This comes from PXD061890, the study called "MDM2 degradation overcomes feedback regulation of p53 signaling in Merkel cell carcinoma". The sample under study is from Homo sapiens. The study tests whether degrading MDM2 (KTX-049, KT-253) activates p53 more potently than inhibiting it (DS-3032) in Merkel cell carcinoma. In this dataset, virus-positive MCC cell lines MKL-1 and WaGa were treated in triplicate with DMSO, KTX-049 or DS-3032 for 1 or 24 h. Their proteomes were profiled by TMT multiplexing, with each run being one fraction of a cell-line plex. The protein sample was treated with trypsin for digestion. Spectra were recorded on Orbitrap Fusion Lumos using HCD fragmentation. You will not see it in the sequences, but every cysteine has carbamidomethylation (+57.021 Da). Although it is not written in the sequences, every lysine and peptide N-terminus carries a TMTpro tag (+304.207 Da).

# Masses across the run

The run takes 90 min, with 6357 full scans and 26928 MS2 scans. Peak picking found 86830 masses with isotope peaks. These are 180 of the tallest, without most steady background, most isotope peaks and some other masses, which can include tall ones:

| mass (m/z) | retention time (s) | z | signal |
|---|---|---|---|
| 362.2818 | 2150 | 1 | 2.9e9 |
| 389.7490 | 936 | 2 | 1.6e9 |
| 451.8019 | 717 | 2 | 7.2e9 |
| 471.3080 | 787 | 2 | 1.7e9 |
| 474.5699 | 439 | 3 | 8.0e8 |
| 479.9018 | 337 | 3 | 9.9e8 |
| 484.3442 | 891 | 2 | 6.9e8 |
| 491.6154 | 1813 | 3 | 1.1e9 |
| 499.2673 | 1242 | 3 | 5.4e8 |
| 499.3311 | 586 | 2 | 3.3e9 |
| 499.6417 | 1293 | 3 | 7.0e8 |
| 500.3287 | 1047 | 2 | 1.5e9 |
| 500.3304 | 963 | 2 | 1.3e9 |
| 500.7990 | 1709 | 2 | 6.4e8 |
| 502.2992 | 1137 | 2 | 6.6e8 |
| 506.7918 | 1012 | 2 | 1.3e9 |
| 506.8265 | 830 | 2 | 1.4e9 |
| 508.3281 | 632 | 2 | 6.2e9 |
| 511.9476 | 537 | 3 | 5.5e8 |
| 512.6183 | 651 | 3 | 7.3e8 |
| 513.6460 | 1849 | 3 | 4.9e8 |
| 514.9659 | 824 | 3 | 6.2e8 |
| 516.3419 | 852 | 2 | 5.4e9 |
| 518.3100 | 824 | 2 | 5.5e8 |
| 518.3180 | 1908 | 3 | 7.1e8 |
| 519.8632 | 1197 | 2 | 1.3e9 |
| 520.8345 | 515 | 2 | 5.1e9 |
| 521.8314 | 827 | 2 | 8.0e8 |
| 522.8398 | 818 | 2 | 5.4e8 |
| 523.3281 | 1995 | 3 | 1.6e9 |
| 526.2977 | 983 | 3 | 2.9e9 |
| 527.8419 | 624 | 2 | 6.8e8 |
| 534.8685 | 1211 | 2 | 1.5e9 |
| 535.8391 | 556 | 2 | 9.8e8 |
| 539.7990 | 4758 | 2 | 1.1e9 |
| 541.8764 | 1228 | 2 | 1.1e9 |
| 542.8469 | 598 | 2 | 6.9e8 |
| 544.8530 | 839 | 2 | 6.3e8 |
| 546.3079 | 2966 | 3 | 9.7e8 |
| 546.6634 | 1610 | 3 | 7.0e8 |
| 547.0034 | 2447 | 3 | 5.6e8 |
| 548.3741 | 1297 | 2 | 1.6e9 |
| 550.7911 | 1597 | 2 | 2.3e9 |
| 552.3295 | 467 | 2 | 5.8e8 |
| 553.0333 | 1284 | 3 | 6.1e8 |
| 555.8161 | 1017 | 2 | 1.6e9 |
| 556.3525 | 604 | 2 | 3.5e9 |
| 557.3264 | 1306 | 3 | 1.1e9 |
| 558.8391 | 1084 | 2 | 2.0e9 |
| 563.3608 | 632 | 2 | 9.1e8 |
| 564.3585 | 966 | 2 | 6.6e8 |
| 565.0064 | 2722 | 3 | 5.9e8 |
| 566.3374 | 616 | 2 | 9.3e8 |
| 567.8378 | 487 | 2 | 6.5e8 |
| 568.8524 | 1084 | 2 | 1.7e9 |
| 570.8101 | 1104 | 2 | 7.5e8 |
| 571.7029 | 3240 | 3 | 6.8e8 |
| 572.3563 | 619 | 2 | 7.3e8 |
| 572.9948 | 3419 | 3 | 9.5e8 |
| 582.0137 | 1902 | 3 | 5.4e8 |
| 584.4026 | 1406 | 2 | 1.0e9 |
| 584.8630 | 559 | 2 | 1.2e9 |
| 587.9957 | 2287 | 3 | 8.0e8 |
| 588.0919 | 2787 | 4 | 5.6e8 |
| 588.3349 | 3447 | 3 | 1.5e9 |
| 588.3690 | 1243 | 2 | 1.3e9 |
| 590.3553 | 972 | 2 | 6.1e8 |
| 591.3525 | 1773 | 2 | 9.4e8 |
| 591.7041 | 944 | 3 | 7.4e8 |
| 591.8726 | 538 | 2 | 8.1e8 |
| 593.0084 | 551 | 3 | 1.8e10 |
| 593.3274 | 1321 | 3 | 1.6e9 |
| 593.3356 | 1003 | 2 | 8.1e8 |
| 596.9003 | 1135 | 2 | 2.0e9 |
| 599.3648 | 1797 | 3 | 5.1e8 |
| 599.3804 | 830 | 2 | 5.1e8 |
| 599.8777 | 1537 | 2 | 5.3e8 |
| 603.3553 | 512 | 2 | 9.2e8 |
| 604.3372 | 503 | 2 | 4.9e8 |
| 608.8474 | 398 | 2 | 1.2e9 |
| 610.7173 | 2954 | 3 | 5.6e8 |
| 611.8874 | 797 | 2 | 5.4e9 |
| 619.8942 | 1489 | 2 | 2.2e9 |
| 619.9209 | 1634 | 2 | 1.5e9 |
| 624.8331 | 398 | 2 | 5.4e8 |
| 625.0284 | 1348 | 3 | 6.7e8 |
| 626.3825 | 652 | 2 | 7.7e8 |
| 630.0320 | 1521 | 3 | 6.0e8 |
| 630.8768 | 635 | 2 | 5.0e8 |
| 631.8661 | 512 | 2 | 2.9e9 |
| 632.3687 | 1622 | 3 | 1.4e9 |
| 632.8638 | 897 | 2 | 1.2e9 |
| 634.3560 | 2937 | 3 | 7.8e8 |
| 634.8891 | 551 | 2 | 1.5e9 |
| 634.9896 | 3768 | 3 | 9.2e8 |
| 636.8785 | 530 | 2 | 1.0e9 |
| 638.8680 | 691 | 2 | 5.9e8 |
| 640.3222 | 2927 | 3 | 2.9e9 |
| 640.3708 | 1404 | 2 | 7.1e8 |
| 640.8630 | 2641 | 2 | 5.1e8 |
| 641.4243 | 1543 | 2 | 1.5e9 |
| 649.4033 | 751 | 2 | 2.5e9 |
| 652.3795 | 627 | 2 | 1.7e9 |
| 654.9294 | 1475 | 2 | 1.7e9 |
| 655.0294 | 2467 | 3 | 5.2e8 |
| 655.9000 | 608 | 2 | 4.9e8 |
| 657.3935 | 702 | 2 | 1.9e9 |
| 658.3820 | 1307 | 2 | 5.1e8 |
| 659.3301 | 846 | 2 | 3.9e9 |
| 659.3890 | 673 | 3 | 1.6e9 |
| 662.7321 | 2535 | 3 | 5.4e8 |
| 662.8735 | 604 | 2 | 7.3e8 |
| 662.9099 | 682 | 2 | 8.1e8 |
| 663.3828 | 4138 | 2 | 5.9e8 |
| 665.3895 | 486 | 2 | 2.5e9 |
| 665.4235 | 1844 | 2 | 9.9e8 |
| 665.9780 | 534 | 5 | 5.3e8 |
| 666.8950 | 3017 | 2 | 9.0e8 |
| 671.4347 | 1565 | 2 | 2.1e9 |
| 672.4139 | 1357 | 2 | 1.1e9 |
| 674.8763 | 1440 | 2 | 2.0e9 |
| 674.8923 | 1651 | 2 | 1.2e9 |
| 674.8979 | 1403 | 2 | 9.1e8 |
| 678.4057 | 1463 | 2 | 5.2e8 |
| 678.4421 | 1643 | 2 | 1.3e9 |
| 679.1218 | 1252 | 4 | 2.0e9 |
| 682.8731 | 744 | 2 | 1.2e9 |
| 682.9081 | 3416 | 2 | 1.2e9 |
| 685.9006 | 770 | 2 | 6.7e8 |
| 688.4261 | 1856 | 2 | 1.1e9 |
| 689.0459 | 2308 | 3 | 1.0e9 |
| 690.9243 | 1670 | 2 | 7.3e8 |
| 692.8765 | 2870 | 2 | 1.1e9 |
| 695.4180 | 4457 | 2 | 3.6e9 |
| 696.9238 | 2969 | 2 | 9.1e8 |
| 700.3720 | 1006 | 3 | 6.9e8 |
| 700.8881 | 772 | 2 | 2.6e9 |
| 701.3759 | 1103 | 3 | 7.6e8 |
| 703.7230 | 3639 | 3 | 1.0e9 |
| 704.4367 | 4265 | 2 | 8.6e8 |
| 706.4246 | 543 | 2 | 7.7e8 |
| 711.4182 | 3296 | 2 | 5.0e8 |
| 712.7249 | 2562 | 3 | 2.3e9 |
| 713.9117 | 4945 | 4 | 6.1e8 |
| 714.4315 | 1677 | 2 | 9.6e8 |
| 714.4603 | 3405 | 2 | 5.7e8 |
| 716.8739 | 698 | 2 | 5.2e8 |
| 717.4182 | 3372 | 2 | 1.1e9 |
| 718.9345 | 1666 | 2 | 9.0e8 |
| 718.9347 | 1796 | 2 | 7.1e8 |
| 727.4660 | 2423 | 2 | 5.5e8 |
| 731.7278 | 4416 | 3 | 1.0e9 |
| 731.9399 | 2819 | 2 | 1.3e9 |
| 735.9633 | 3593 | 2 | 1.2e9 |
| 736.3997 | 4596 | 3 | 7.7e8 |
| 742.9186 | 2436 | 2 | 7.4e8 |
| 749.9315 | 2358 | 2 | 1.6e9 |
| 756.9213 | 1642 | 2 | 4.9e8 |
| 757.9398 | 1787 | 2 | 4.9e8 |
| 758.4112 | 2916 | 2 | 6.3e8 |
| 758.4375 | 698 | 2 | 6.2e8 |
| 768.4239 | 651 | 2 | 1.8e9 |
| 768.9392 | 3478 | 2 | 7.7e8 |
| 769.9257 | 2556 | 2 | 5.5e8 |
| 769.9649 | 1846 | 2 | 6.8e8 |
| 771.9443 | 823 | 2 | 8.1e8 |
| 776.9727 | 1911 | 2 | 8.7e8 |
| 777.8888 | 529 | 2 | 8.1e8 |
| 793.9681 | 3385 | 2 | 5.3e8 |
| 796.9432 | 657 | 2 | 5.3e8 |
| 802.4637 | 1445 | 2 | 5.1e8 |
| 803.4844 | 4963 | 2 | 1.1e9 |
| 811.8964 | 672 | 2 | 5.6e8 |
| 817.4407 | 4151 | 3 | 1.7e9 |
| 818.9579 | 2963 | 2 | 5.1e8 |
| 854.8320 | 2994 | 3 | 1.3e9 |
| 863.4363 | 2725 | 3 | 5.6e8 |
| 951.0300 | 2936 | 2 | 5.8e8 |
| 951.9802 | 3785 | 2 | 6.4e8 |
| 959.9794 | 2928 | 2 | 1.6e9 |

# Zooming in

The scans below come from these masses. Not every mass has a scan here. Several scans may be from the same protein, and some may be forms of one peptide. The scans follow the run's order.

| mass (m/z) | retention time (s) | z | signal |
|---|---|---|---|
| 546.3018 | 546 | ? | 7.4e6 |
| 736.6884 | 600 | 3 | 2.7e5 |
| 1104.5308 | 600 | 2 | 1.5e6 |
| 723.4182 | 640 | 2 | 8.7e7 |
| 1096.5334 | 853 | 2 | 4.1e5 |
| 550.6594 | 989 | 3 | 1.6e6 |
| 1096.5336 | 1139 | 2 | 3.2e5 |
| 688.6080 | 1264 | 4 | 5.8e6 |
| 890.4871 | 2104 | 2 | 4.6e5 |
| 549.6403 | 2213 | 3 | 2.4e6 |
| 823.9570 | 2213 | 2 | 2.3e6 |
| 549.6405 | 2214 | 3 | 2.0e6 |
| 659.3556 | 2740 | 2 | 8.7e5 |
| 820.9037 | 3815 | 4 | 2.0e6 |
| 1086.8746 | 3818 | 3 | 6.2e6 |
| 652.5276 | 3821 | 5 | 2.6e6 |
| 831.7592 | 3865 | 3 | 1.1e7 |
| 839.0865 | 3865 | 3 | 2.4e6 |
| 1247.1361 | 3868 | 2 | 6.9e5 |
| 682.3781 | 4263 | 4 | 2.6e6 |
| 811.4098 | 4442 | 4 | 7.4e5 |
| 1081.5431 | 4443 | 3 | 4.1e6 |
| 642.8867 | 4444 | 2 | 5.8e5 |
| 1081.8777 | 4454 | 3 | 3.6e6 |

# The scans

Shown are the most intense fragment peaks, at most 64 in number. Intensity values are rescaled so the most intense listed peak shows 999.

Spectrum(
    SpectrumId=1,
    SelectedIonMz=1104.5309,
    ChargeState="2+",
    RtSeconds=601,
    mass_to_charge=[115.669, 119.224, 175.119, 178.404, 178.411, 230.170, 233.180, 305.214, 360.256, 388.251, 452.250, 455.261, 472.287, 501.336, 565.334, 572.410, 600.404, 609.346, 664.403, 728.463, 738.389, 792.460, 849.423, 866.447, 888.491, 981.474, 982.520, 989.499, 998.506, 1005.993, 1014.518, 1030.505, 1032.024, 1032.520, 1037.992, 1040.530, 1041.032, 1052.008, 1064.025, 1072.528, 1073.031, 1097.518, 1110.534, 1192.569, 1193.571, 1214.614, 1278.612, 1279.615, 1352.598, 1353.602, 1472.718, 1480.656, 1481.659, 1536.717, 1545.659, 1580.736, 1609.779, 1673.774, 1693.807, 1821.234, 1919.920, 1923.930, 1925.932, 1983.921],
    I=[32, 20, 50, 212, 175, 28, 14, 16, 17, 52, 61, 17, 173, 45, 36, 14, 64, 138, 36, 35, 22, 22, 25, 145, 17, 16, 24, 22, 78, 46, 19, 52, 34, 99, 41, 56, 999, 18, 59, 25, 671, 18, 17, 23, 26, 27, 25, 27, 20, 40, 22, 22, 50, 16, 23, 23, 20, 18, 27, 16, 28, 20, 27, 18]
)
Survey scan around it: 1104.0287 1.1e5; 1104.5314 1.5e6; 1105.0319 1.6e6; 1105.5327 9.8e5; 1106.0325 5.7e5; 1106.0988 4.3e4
ID: M(ox)LVQCM(ox)QDQEHPSIR
Confidence: 0.99
Lower-ranked matches: -
From: Importin-5 (IPO5, O00410)
Peak labels: 175.12 [y(1)+]; 305.21 [cleaved tag]; 452.25 [b(1)+]; 455.26 [y(4)-NH3+]; 472.29 [y(4)+]; 501.34 [b(2)-CH4SO+]; 565.33 [b(2)+]; 600.40 [b(3)-CH4SO+]; 609.35 [y(5)+]; 664.40 [b(3)+]; 728.46 [b(4)-CH4SO+]; 738.39 [y(6)+]; 792.46 [b(4)+]; 849.42 [y(7)-NH3+]; 866.45 [y(7)+]; 888.49 [b(5)-CH4SO+]; 981.47 [y(8)+]; 1072.53 [precursor-CH4SO++]; 1192.57 [y(10)-CH4SO+]; 1193.57 [y(10)-CH4SO+ 13C]; 1278.61 [b(8)-CH4SO+]; 1279.62 [b(8)-CH4SO+ 13C]; 1352.60 [y(11)-CH4SO+]; 1480.66 [y(12)-CH4SO+]

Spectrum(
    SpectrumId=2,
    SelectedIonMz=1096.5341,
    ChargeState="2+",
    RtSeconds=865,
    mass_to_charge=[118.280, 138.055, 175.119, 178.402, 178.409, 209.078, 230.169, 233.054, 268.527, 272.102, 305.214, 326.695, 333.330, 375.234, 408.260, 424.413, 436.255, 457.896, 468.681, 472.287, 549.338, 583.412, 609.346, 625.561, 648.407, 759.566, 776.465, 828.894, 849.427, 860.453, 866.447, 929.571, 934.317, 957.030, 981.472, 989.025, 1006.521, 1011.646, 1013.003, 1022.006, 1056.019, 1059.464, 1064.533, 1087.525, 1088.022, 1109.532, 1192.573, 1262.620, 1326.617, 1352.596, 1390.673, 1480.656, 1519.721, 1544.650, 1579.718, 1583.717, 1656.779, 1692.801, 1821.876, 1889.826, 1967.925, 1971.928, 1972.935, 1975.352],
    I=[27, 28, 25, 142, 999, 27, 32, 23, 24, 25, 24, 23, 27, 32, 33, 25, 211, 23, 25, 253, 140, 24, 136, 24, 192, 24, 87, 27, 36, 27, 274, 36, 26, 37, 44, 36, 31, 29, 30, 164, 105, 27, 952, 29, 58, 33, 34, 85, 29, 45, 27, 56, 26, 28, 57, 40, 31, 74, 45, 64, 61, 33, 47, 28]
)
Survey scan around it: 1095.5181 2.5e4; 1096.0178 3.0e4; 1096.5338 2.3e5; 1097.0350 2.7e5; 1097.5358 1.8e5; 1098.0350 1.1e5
Compared with scan 1, the neutral mass is about 15.99 Da lighter. The peaks in common include that scan's y(1)+, y(4)+, y(5)+, y(7)+ and y(8)+. Moved by the same mass: that scan's b(1)+ to 436.26, b(2)+ to 549.34, b(3)+ to 648.41, b(4)+ to 776.47.
ID: MLVQCM(ox)QDQEHPSIR
Confidence: 0.99
Lower-ranked matches: -
From: Importin-5 (IPO5, O00410)
Peak labels: 175.12 [y(1)+]; 305.21 [cleaved tag]; 375.23 [y(3)+]; 408.26 [a(1)+]; 436.26 [b(1)+]; 472.29 [y(4)+]; 549.34 [b(2)+]; 609.35 [y(5)+]; 648.41 [b(3)+]; 776.47 [b(4)+]; 849.43 [y(7)-NH3+]; 866.45 [y(7)+]; 981.47 [y(8)+]; 1064.53 [precursor-CH4SO++]; 1087.53 [precursor-H2O++]; 1088.02 [precursor-NH3++]; 1109.53 [y(9)+]; 1192.57 [y(10)-CH4SO+]; 1262.62 [b(8)-CH4SO+]; 1326.62 [b(8)+]; 1352.60 [y(11)-CH4SO+]; 1390.67 [b(9)-CH4SO+]; 1480.66 [y(12)-CH4SO+]; 1519.72 [b(10)-CH4SO+]; 1544.65 [y(12)+]; 1579.72 [y(13)-CH4SO+]; 1583.72 [b(10)+]; 1656.78 [b(11)-CH4SO+]; 1692.80 [y(14)-CH4SO+]

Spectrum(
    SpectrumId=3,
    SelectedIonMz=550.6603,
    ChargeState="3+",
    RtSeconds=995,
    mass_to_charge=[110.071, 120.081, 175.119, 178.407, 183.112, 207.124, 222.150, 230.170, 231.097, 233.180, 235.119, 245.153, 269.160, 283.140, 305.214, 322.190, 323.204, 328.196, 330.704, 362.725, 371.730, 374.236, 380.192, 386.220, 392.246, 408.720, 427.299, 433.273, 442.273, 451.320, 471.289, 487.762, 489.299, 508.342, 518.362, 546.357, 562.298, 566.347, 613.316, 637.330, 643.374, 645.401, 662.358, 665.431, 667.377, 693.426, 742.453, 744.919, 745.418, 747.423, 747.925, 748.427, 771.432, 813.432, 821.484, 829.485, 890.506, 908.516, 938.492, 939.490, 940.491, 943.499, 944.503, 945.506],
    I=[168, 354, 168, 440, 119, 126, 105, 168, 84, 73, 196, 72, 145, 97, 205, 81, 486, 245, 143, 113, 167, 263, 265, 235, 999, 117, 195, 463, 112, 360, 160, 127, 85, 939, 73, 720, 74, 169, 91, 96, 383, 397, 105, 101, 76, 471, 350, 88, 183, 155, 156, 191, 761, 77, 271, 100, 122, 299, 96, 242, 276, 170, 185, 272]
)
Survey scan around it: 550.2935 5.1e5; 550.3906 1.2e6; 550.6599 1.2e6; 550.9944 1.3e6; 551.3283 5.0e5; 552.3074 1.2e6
ID: QLFQSPHGK
Confidence: 0.99
Lower-ranked matches: -
From: Serotransferrin (TF, Q29443, Bos taurus), a common contaminant
Peak labels: 110.07 [imm. H]; 120.08 [imm. F]; 305.21 [cleaved tag]; 323.20 [y(3)++]; 371.73 [y(4)++]; 433.27 [b(1)+]; 451.32 [y(1)+]; 508.34 [y(2)+]; 518.36 [a(2)+]; 546.36 [b(2)+]; 645.40 [y(3)+]; 665.43 [a(3)+]; 693.43 [b(3)+]; 742.45 [y(4)+]; 821.48 [b(4)+]; 829.49 [y(5)+]; 890.51 [b(5)-H2O+]; 908.52 [b(5)+]

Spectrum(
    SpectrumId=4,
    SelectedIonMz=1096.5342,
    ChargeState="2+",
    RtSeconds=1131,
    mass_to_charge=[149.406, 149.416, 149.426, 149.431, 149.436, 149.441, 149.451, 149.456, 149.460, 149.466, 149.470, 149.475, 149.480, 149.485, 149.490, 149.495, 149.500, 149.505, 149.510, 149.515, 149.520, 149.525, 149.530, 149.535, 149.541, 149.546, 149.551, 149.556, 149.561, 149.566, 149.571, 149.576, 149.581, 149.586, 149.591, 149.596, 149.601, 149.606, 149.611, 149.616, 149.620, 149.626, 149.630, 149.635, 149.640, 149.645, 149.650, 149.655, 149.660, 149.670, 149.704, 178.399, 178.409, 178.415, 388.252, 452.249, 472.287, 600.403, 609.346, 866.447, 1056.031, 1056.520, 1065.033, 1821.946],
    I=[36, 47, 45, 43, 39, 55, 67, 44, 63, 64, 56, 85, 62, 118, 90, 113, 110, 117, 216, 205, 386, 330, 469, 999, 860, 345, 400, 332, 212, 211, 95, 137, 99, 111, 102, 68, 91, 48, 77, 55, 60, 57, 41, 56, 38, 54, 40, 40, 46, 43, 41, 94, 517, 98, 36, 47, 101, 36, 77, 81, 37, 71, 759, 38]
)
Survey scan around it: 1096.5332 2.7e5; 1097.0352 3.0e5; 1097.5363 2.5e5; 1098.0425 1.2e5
The same precursor as scan 2, but 4 min later. A modification may sit on another residue here, which would move the fragments between the two sites. Shared peaks include scan 2's y(4)+, y(5)+ and y(7)+.
ID: M(ox)LVQCMQDQEHPSIR
Confidence: 0.90
Lower-ranked matches: -
From: Importin-5 (IPO5, O00410)
Peak labels: 452.25 [b(1)+]; 472.29 [y(4)+]; 600.40 [b(3)-CH4SO+]; 609.35 [y(5)+]; 866.45 [y(7)+]

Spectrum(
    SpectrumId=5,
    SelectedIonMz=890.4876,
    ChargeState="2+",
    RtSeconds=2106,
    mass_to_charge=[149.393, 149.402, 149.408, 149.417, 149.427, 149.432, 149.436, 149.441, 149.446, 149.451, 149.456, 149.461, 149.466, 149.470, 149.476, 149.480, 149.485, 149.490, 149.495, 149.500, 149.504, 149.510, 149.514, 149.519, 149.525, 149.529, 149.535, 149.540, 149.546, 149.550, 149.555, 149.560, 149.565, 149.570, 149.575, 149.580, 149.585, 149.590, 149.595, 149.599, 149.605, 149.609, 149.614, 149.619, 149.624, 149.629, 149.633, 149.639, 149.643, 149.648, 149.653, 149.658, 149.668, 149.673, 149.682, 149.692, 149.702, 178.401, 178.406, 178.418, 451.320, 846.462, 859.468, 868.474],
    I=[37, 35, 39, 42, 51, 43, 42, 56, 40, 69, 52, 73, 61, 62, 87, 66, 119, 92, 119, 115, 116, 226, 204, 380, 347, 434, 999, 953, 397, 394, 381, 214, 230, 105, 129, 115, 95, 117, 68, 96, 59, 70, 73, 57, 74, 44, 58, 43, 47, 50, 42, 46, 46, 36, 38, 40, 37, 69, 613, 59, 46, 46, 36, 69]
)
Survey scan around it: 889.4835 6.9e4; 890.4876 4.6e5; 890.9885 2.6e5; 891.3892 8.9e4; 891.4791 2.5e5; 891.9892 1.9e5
ID: unidentified

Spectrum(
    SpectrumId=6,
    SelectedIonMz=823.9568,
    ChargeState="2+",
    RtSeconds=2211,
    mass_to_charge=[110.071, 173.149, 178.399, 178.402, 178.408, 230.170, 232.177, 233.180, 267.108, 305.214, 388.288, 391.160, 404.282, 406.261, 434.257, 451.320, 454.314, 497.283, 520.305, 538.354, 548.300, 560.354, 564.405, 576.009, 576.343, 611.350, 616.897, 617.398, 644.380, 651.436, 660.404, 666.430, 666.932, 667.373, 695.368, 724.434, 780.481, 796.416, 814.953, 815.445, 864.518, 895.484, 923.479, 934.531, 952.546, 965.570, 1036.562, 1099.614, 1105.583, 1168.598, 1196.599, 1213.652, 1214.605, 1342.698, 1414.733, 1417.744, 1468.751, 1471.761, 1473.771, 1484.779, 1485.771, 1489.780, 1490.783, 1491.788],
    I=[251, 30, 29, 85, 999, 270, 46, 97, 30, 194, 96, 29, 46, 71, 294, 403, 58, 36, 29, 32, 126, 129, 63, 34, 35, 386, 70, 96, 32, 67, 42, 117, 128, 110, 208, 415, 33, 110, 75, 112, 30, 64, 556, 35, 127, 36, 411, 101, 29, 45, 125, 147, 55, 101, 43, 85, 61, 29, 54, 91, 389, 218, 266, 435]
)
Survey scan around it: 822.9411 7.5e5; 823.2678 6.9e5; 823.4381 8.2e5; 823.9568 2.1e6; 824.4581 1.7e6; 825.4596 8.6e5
ID: ENFEVLCK
Confidence: 0.99
Lower-ranked matches: -
From: Serotransferrin (TF, Q29443, Bos taurus), a common contaminant
Peak labels: 305.21 [cleaved tag]; 391.16 [NFE internal]; 406.26 [a(1)+]; 434.26 [b(1)+]; 451.32 [y(1)+]; 520.31 [a(2)+]; 548.30 [b(2)+]; 611.35 [y(2)+]; 667.37 [a(3)+]; 695.37 [b(3)+]; 724.43 [y(3)+]; 814.95 [precursor-H2O++]; 815.45 [precursor-NH3++]; 895.48 [a(5)+]; 923.48 [b(5)+]; 934.53 [y(5)-H2O+]; 952.55 [y(5)+]; 1036.56 [b(6)+]; 1099.61 [y(6)+]; 1168.60 [a(7)+]; 1196.60 [b(7)+]; 1213.65 [y(7)+]

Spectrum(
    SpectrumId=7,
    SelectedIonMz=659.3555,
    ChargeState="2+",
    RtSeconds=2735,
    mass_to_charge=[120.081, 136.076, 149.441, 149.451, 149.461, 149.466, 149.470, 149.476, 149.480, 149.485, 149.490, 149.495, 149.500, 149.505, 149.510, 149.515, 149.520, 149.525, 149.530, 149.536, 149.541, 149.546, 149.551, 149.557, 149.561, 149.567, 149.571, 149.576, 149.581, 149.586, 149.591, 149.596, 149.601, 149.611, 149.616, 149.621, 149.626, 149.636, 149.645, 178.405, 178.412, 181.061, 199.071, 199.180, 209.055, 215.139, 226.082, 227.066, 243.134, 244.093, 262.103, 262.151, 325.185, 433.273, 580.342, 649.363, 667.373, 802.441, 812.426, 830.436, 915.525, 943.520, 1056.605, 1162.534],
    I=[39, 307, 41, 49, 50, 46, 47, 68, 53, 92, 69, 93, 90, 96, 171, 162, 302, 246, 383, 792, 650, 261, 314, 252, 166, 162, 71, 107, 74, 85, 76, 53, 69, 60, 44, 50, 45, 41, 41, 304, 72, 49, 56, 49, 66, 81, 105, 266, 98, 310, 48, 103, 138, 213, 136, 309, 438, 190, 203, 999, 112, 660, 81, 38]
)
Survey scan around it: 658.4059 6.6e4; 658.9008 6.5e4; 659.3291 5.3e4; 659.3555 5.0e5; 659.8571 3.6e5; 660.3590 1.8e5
ID: QFSYLIEN
Confidence: 0.99
Lower-ranked matches: -
From: Small ribosomal subunit protein uS2m (MRPS2, Q9Y399)
Peak labels: 120.08 [imm. F]; 136.08 [imm. Y]; 244.09 [y(2)-H2O+]; 262.10 [y(2)+]; 433.27 [b(1)+]; 580.34 [b(2)+]; 649.36 [b(3)-H2O+]; 667.37 [b(3)+]; 802.44 [a(4)+]; 812.43 [b(4)-H2O+]; 830.44 [b(4)+]; 915.53 [a(5)+]; 943.52 [b(5)+]; 1056.61 [b(6)+]

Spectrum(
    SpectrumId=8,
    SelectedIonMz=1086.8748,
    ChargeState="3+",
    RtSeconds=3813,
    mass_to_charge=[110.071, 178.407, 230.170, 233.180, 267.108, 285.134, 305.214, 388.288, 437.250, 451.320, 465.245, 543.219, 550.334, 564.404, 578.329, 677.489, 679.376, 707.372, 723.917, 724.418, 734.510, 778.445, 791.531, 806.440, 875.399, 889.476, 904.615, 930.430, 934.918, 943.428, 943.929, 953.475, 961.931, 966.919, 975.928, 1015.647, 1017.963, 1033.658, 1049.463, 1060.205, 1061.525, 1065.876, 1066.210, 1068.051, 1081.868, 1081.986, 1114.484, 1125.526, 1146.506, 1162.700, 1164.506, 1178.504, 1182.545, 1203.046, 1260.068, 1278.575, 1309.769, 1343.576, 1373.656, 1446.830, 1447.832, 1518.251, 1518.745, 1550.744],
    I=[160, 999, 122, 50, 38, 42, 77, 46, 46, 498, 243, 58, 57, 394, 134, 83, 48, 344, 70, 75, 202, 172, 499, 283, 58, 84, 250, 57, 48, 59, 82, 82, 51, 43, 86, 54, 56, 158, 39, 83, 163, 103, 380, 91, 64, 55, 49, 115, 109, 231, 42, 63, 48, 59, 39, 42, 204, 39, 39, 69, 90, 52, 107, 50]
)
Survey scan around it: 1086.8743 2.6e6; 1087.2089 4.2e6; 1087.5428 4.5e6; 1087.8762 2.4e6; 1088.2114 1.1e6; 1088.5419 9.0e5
ID: CIEVM(ox)GDGCLNNEHFEELGGILK
Confidence: 0.99
Lower-ranked matches: -
From: Importin-5 (IPO5, O00410)
Peak labels: 110.07 [imm. H]; 267.11 [EH internal]; 285.13 [HF internal]; 305.21 [cleaved tag]; 437.25 [a(1)+]; 451.32 [y(1)+]; 465.25 [b(1)+]; 543.22 [EHFE internal]; 550.33 [a(2)+]; 564.40 [y(2)+]; 578.33 [b(2)+]; 677.49 [y(3)+]; 679.38 [a(3)+]; 707.37 [b(3)+]; 723.92 [y(10)++]; 724.42 [y(10)++ 13C]; 734.51 [y(4)+]; 778.45 [a(4)+]; 791.53 [y(5)+]; 806.44 [b(4)+]; 889.48 [b(5)-CH4SO+]; 904.62 [y(6)+]; 953.48 [b(5)+]; 966.92 [b(14)-NH3++]; 1015.65 [y(7)-H2O+]; 1033.66 [y(7)+]; 1061.53 [b(7)-CH4SO+]; 1125.53 [b(7)+]; 1162.70 [y(8)+]; 1182.55 [b(8)+]; 1278.58 [b(9)-CH4SO+]; 1309.77 [y(9)+]; 1446.83 [y(10)+]; 1447.83 [y(10)+ 13C]

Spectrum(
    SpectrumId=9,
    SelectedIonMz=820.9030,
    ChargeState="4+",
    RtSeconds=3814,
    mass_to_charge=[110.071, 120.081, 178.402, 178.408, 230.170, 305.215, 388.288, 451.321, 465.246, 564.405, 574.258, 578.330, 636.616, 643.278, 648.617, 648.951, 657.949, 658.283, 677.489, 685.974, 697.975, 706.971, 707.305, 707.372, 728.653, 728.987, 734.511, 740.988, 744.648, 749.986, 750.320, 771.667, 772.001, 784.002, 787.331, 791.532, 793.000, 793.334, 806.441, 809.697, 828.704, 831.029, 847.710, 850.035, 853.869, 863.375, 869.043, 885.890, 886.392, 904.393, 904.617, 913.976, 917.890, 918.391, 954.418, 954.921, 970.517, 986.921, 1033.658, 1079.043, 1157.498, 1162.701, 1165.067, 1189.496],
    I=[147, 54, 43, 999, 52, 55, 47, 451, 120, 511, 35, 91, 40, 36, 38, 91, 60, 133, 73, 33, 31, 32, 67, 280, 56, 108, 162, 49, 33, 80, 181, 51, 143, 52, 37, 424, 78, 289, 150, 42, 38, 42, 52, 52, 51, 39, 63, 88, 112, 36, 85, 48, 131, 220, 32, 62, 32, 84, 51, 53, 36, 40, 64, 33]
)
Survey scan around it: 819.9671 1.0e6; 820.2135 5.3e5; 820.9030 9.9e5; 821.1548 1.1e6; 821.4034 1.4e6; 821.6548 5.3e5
Compared with scan 8, this peptide measures about 21.98 Da heavier. The peaks in common include that scan's y(1)+, y(2)+, y(3)+, y(4)+, y(5)+, y(6)+, y(7)+ and y(8)+.
ID: CIEVM(ox)GDGCLNNEHFEELGGILK with a sodium ion in place of a proton (+21.982 Da) (unlocalised)
Confidence: 0.90
Lower-ranked matches: -
From: Importin-5 (IPO5, O00410)
Peak labels: 110.07 [imm. H]; 120.08 [imm. F]; 305.22 [cleaved tag]; 451.32 [y(1)+]; 465.25 [b(1)+]; 564.41 [y(2)+]; 578.33 [b(2)+]; 677.49 [y(3)+]; 707.37 [b(3)+]; 734.51 [y(4)+]; 791.53 [y(5)+]; 806.44 [b(4)+]; 904.62 [y(6)+]; 1033.66 [y(7)+]; 1162.70 [y(8)+]

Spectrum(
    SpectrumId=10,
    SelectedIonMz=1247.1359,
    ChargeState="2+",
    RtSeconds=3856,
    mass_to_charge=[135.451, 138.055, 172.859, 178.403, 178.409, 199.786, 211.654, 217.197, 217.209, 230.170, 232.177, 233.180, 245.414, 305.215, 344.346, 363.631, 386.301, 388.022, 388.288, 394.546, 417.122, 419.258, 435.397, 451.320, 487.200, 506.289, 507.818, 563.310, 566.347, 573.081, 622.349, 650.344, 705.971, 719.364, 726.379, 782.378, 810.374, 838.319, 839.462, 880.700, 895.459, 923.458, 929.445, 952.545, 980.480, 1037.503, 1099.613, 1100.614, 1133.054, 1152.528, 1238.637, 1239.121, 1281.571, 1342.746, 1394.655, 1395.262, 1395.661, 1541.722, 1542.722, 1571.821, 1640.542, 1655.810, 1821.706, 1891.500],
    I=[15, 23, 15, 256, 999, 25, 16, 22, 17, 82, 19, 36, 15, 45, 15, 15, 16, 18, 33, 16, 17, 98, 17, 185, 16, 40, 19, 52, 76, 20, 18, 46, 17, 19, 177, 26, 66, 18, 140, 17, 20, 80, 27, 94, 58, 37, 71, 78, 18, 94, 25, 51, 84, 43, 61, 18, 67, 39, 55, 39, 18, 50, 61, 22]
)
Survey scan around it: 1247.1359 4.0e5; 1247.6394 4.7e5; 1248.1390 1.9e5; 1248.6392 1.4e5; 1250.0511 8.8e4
ID: NSGSCLGGDEIFLLCDK
Confidence: 0.99
Lower-ranked matches: -
From: Transcription factor p65 (RELA, Q04206)
Peak labels: 305.22 [cleaved tag]; 419.26 [b(1)+]; 451.32 [y(1)+]; 506.29 [b(2)+]; 563.31 [b(3)+]; 566.35 [y(2)+]; 622.35 [a(4)+]; 650.34 [b(4)+]; 726.38 [y(3)+]; 782.38 [a(5)+]; 810.37 [b(5)+]; 839.46 [y(4)+]; 895.46 [a(6)+]; 923.46 [b(6)+]; 952.55 [y(5)+]; 980.48 [b(7)+]; 1037.50 [b(8)+]; 1099.61 [y(6)+]; 1100.61 [y(6)+ 13C]; 1152.53 [b(9)+]; 1281.57 [b(10)+]; 1394.66 [b(11)+]; 1395.66 [b(11)+ 13C]; 1541.72 [b(12)+]; 1542.72 [b(12)+ 13C]

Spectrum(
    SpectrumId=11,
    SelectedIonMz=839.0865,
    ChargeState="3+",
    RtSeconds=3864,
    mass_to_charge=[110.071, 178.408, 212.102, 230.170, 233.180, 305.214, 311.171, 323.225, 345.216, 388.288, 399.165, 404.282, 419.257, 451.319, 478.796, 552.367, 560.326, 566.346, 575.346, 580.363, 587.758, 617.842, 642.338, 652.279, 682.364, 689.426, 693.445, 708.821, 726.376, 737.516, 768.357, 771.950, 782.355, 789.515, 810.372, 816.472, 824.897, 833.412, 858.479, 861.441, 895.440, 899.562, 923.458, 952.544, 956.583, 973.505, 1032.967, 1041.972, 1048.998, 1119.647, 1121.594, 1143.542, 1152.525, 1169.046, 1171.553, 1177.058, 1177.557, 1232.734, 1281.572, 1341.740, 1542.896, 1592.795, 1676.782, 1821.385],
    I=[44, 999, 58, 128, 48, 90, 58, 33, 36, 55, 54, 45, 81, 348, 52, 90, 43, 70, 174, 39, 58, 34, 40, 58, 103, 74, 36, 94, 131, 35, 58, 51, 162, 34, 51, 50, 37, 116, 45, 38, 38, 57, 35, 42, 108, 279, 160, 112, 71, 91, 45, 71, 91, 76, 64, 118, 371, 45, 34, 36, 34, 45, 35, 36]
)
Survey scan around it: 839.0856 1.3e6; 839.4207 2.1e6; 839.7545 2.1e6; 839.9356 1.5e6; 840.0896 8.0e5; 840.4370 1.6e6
ID: unidentified

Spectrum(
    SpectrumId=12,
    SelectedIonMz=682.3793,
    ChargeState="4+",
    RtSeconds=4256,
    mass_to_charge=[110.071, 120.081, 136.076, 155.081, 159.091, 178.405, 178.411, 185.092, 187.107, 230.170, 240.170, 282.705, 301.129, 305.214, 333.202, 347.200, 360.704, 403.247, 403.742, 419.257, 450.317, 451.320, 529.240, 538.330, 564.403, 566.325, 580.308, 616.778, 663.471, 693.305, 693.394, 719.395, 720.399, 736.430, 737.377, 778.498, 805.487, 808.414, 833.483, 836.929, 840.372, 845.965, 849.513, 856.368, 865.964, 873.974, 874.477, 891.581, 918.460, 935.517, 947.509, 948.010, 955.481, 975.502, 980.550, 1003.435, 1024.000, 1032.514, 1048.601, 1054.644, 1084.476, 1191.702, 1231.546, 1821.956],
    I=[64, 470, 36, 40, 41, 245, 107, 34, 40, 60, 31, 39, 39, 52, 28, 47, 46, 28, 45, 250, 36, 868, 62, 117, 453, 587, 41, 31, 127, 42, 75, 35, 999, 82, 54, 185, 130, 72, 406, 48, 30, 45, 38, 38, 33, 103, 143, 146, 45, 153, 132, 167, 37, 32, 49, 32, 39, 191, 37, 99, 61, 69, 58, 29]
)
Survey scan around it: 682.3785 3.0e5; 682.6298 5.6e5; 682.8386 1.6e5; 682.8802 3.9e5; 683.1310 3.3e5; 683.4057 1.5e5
ID: NFPGIFGNQQQHYLDVIK
Confidence: 0.99
Lower-ranked matches: -
From: Importin-5 (IPO5, O00410)
Peak labels: 110.07 [imm. H]; 120.08 [imm. F]; 136.08 [imm. Y]; 155.08 [PG internal]; 282.71 [y(2)++]; 301.13 [HY internal]; 305.21 [cleaved tag]; 419.26 [b(1)+]; 451.32 [y(1)+]; 529.24 [HYLD internal]; 538.33 [a(2)+]; 564.40 [y(2)+]; 566.33 [b(2)+]; 663.47 [y(3)+]; 720.40 [b(4)+]; 778.50 [y(4)+]; 805.49 [a(5)+]; 833.48 [b(5)+]; 836.93 [b(12)++]; 873.97 [y(12)++]; 874.48 [y(12)++ 13C]; 891.58 [y(5)+]; 918.46 [b(13)++]; 947.51 [y(13)++]; 948.01 [y(13)++ 13C]; 980.55 [b(6)+]; 1024.00 [b(15)-NH3++]; 1032.51 [b(15)++]; 1054.64 [y(6)+]; 1191.70 [y(7)+]

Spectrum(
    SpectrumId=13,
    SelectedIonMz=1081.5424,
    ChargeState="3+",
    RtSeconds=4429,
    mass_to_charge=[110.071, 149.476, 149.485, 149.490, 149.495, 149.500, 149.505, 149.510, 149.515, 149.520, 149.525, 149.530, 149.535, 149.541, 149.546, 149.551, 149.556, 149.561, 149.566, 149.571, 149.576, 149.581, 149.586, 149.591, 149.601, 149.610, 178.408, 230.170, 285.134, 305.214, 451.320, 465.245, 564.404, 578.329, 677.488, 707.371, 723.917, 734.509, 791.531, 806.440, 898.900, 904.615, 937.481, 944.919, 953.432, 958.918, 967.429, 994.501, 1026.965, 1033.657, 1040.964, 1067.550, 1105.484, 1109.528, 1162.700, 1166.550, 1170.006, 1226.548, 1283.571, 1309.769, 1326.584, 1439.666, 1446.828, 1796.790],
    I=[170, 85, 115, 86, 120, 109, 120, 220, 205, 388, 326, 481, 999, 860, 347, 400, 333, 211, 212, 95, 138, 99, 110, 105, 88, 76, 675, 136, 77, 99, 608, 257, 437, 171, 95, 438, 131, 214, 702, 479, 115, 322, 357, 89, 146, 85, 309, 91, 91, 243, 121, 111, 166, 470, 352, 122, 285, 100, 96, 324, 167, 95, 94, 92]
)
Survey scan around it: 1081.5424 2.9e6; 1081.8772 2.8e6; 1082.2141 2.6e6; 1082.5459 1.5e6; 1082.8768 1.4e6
Relative to scan 8, the neutral mass is about 16.00 Da lighter. The peaks in common include that scan's y(4)+, y(5)+, y(6)+, y(7)+, y(8)+, y(9)+, y(10)+ and y(10)++. Shifted by that mass: scan 8's b(5)+ to 937.48, b(7)+ to 1109.53, b(8)+ to 1166.55.
ID: CIEVMGDGCLNNEHFEELGGILK
Confidence: 0.99
Lower-ranked matches: -
From: Importin-5 (IPO5, O00410)
Peak labels: 110.07 [imm. H]; 285.13 [HF internal]; 305.21 [cleaved tag]; 451.32 [y(1)+]; 465.25 [b(1)+]; 564.40 [y(2)+]; 578.33 [b(2)+]; 677.49 [y(3)+]; 707.37 [b(3)+]; 723.92 [y(10)++]; 734.51 [y(4)+]; 791.53 [y(5)+]; 806.44 [b(4)+]; 904.62 [y(6)+]; 937.48 [b(5)+]; 958.92 [b(14)-NH3++]; 967.43 [b(14)++]; 994.50 [b(6)+]; 1033.66 [y(7)+]; 1040.96 [b(15)++]; 1067.55 [y(16)++]; 1105.48 [b(16)++]; 1109.53 [b(7)+]; 1162.70 [y(8)+]; 1166.55 [b(8)+]; 1170.01 [b(17)++]; 1226.55 [b(18)++]; 1283.57 [b(20)++]; 1309.77 [y(9)+]; 1326.58 [b(9)+]; 1439.67 [b(10)+]; 1446.83 [y(10)+]; 1796.79 [b(13)+]

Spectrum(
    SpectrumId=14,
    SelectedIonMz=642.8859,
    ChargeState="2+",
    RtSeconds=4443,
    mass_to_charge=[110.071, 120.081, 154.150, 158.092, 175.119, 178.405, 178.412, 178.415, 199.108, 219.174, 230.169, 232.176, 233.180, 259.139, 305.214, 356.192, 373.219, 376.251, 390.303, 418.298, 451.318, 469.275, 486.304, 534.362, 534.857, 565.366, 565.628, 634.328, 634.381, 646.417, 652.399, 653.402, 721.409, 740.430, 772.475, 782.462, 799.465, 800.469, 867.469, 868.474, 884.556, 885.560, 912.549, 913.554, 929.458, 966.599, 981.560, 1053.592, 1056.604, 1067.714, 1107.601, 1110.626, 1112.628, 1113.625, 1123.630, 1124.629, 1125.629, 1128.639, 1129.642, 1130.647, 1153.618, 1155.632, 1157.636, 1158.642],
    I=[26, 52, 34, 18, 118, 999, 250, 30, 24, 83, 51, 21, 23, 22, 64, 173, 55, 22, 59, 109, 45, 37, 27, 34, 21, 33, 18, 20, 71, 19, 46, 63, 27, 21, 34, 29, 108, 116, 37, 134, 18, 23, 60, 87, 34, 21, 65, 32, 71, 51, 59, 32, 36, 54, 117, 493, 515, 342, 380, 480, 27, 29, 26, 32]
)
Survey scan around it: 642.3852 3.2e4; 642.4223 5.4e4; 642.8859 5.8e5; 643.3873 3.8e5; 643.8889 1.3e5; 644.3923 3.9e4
ID: IFSFLPTR
Confidence: 0.99
Lower-ranked matches: -
From: F-box only protein 46 (FBXO46, Q6PJ61)
Peak labels: 120.08 [imm. F]; 158.09 [y(1)-NH3+]; 175.12 [y(1)+]; 259.14 [y(2)-NH3+]; 305.21 [cleaved tag]; 356.19 [y(3)-NH3+]; 373.22 [y(3)+]; 390.30 [a(1)+]; 418.30 [b(1)+]; 469.28 [y(4)-NH3+]; 486.30 [y(4)+]; 565.37 [b(2)+]; 652.40 [b(3)+]; 799.47 [b(4)+]; 867.47 [y(7)+]; 884.56 [a(5)+]; 912.55 [b(5)+]

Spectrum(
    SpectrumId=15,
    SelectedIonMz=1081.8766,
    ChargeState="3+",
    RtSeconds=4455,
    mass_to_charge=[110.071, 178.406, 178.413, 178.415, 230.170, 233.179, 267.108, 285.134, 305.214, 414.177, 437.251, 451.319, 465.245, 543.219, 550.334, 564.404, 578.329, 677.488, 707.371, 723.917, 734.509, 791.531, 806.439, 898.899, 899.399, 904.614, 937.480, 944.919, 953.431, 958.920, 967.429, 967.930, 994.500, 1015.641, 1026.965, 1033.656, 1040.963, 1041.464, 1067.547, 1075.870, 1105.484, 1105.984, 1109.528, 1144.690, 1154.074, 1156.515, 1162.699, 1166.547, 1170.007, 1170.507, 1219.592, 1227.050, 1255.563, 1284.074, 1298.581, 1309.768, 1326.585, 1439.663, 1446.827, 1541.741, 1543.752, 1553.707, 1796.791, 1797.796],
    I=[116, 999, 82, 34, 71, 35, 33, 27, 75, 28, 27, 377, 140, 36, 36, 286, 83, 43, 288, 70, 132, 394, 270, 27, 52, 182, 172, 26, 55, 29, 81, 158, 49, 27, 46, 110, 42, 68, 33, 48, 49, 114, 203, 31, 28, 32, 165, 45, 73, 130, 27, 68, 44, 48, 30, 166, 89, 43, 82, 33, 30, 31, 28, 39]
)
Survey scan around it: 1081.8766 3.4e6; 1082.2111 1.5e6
ID: CIEVMGDGCLNNEHFEELGGILK as its M+1 isotope
Confidence: 0.90
Lower-ranked matches: -
From: Importin-5 (IPO5, O00410)
Peak labels: 110.07 [imm. H]; 267.11 [EH internal]; 285.13 [HF internal]; 305.21 [cleaved tag]; 414.18 [EHF internal]; 437.25 [a(1)+]; 451.32 [y(1)+]; 465.25 [b(1)+]; 543.22 [EHFE internal]; 550.33 [a(2)+]; 564.40 [y(2)+]; 578.33 [b(2)+]; 677.49 [y(3)+]; 707.37 [b(3)+]; 723.92 [y(10)++]; 734.51 [y(4)+]; 791.53 [y(5)+]; 806.44 [b(4)+]; 904.61 [y(6)+]; 937.48 [b(5)+]; 958.92 [b(14)-NH3++]; 967.43 [b(14)++]; 967.93 [b(14)++ 13C]; 994.50 [b(6)+]; 1015.64 [y(7)-H2O+]; 1033.66 [y(7)+]; 1040.96 [b(15)++]; 1041.46 [b(15)++ 13C]; 1067.55 [y(16)++]; 1075.87 [precursor-NH3+++]; 1105.48 [b(16)++]; 1105.98 [b(16)++ 13C]; 1109.53 [b(7)+]; 1144.69 [y(8)-H2O+]; 1162.70 [y(8)+]; 1166.55 [b(8)+]; 1170.01 [b(17)++]; 1170.51 [b(17)++ 13C]; 1298.58 [a(9)+]; 1309.77 [y(9)+]; 1326.59 [b(9)+]; 1439.66 [b(10)+]; 1446.83 [y(10)+]; 1553.71 [b(11)+]; 1796.79 [b(13)+]; 1797.80 [b(13)+ 13C]

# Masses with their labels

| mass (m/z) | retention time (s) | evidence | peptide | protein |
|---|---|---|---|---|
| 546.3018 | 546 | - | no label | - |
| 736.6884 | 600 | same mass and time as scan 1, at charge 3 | M(ox)LVQCM(ox)QDQEHPSIR | IPO5 |
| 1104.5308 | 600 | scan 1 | M(ox)LVQCM(ox)QDQEHPSIR | IPO5 |
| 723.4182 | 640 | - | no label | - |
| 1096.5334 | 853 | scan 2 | MLVQCM(ox)QDQEHPSIR | IPO5 |
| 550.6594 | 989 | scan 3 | QLFQSPHGK | TF of Bos taurus, a contaminant |
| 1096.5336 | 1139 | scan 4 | M(ox)LVQCMQDQEHPSIR | IPO5 |
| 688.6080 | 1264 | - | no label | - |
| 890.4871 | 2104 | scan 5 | no label | - |
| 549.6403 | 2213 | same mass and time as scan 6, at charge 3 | ENFEVLCK | TF of Bos taurus, a contaminant |
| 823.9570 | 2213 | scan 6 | ENFEVLCK | TF of Bos taurus, a contaminant |
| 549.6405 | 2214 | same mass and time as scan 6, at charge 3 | ENFEVLCK | TF of Bos taurus, a contaminant |
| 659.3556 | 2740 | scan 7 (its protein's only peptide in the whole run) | QFSYLIEN | MRPS2 (rests on one peptide) |
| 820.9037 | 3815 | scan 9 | CIEVM(ox)GDGCLNNEHFEELGGILK with a sodium ion in place of a proton (+21.982 Da) (unlocalised) | IPO5 |
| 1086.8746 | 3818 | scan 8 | CIEVM(ox)GDGCLNNEHFEELGGILK | IPO5 |
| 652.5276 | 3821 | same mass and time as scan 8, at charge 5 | CIEVM(ox)GDGCLNNEHFEELGGILK | IPO5 |
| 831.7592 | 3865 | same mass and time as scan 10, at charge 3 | NSGSCLGGDEIFLLCDK | RELA |
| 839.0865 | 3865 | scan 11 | no label | - |
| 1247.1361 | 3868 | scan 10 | NSGSCLGGDEIFLLCDK | RELA |
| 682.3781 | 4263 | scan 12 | NFPGIFGNQQQHYLDVIK | IPO5 |
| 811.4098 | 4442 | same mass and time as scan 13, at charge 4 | CIEVMGDGCLNNEHFEELGGILK | IPO5 |
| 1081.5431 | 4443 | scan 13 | CIEVMGDGCLNNEHFEELGGILK | IPO5 |
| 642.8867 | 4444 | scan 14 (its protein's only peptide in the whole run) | IFSFLPTR | FBXO46 (rests on one peptide) |
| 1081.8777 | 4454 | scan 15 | CIEVMGDGCLNNEHFEELGGILK as its M+1 isotope | IPO5 |

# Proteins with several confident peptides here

- Scans 1, 2, 4, 8, 9, 12, 13 and 15: 3 peptides of Importin-5 (IPO5, O00410). These scans cover residues 157-174, 176-190 and 776-798 of its 1097 residues.
- Scans 3 and 6: 2 peptides of Serotransferrin (TF, Q29443, Bos taurus), a common contaminant. These scans cover residues 306-314 and 583-590 of its 704 residues.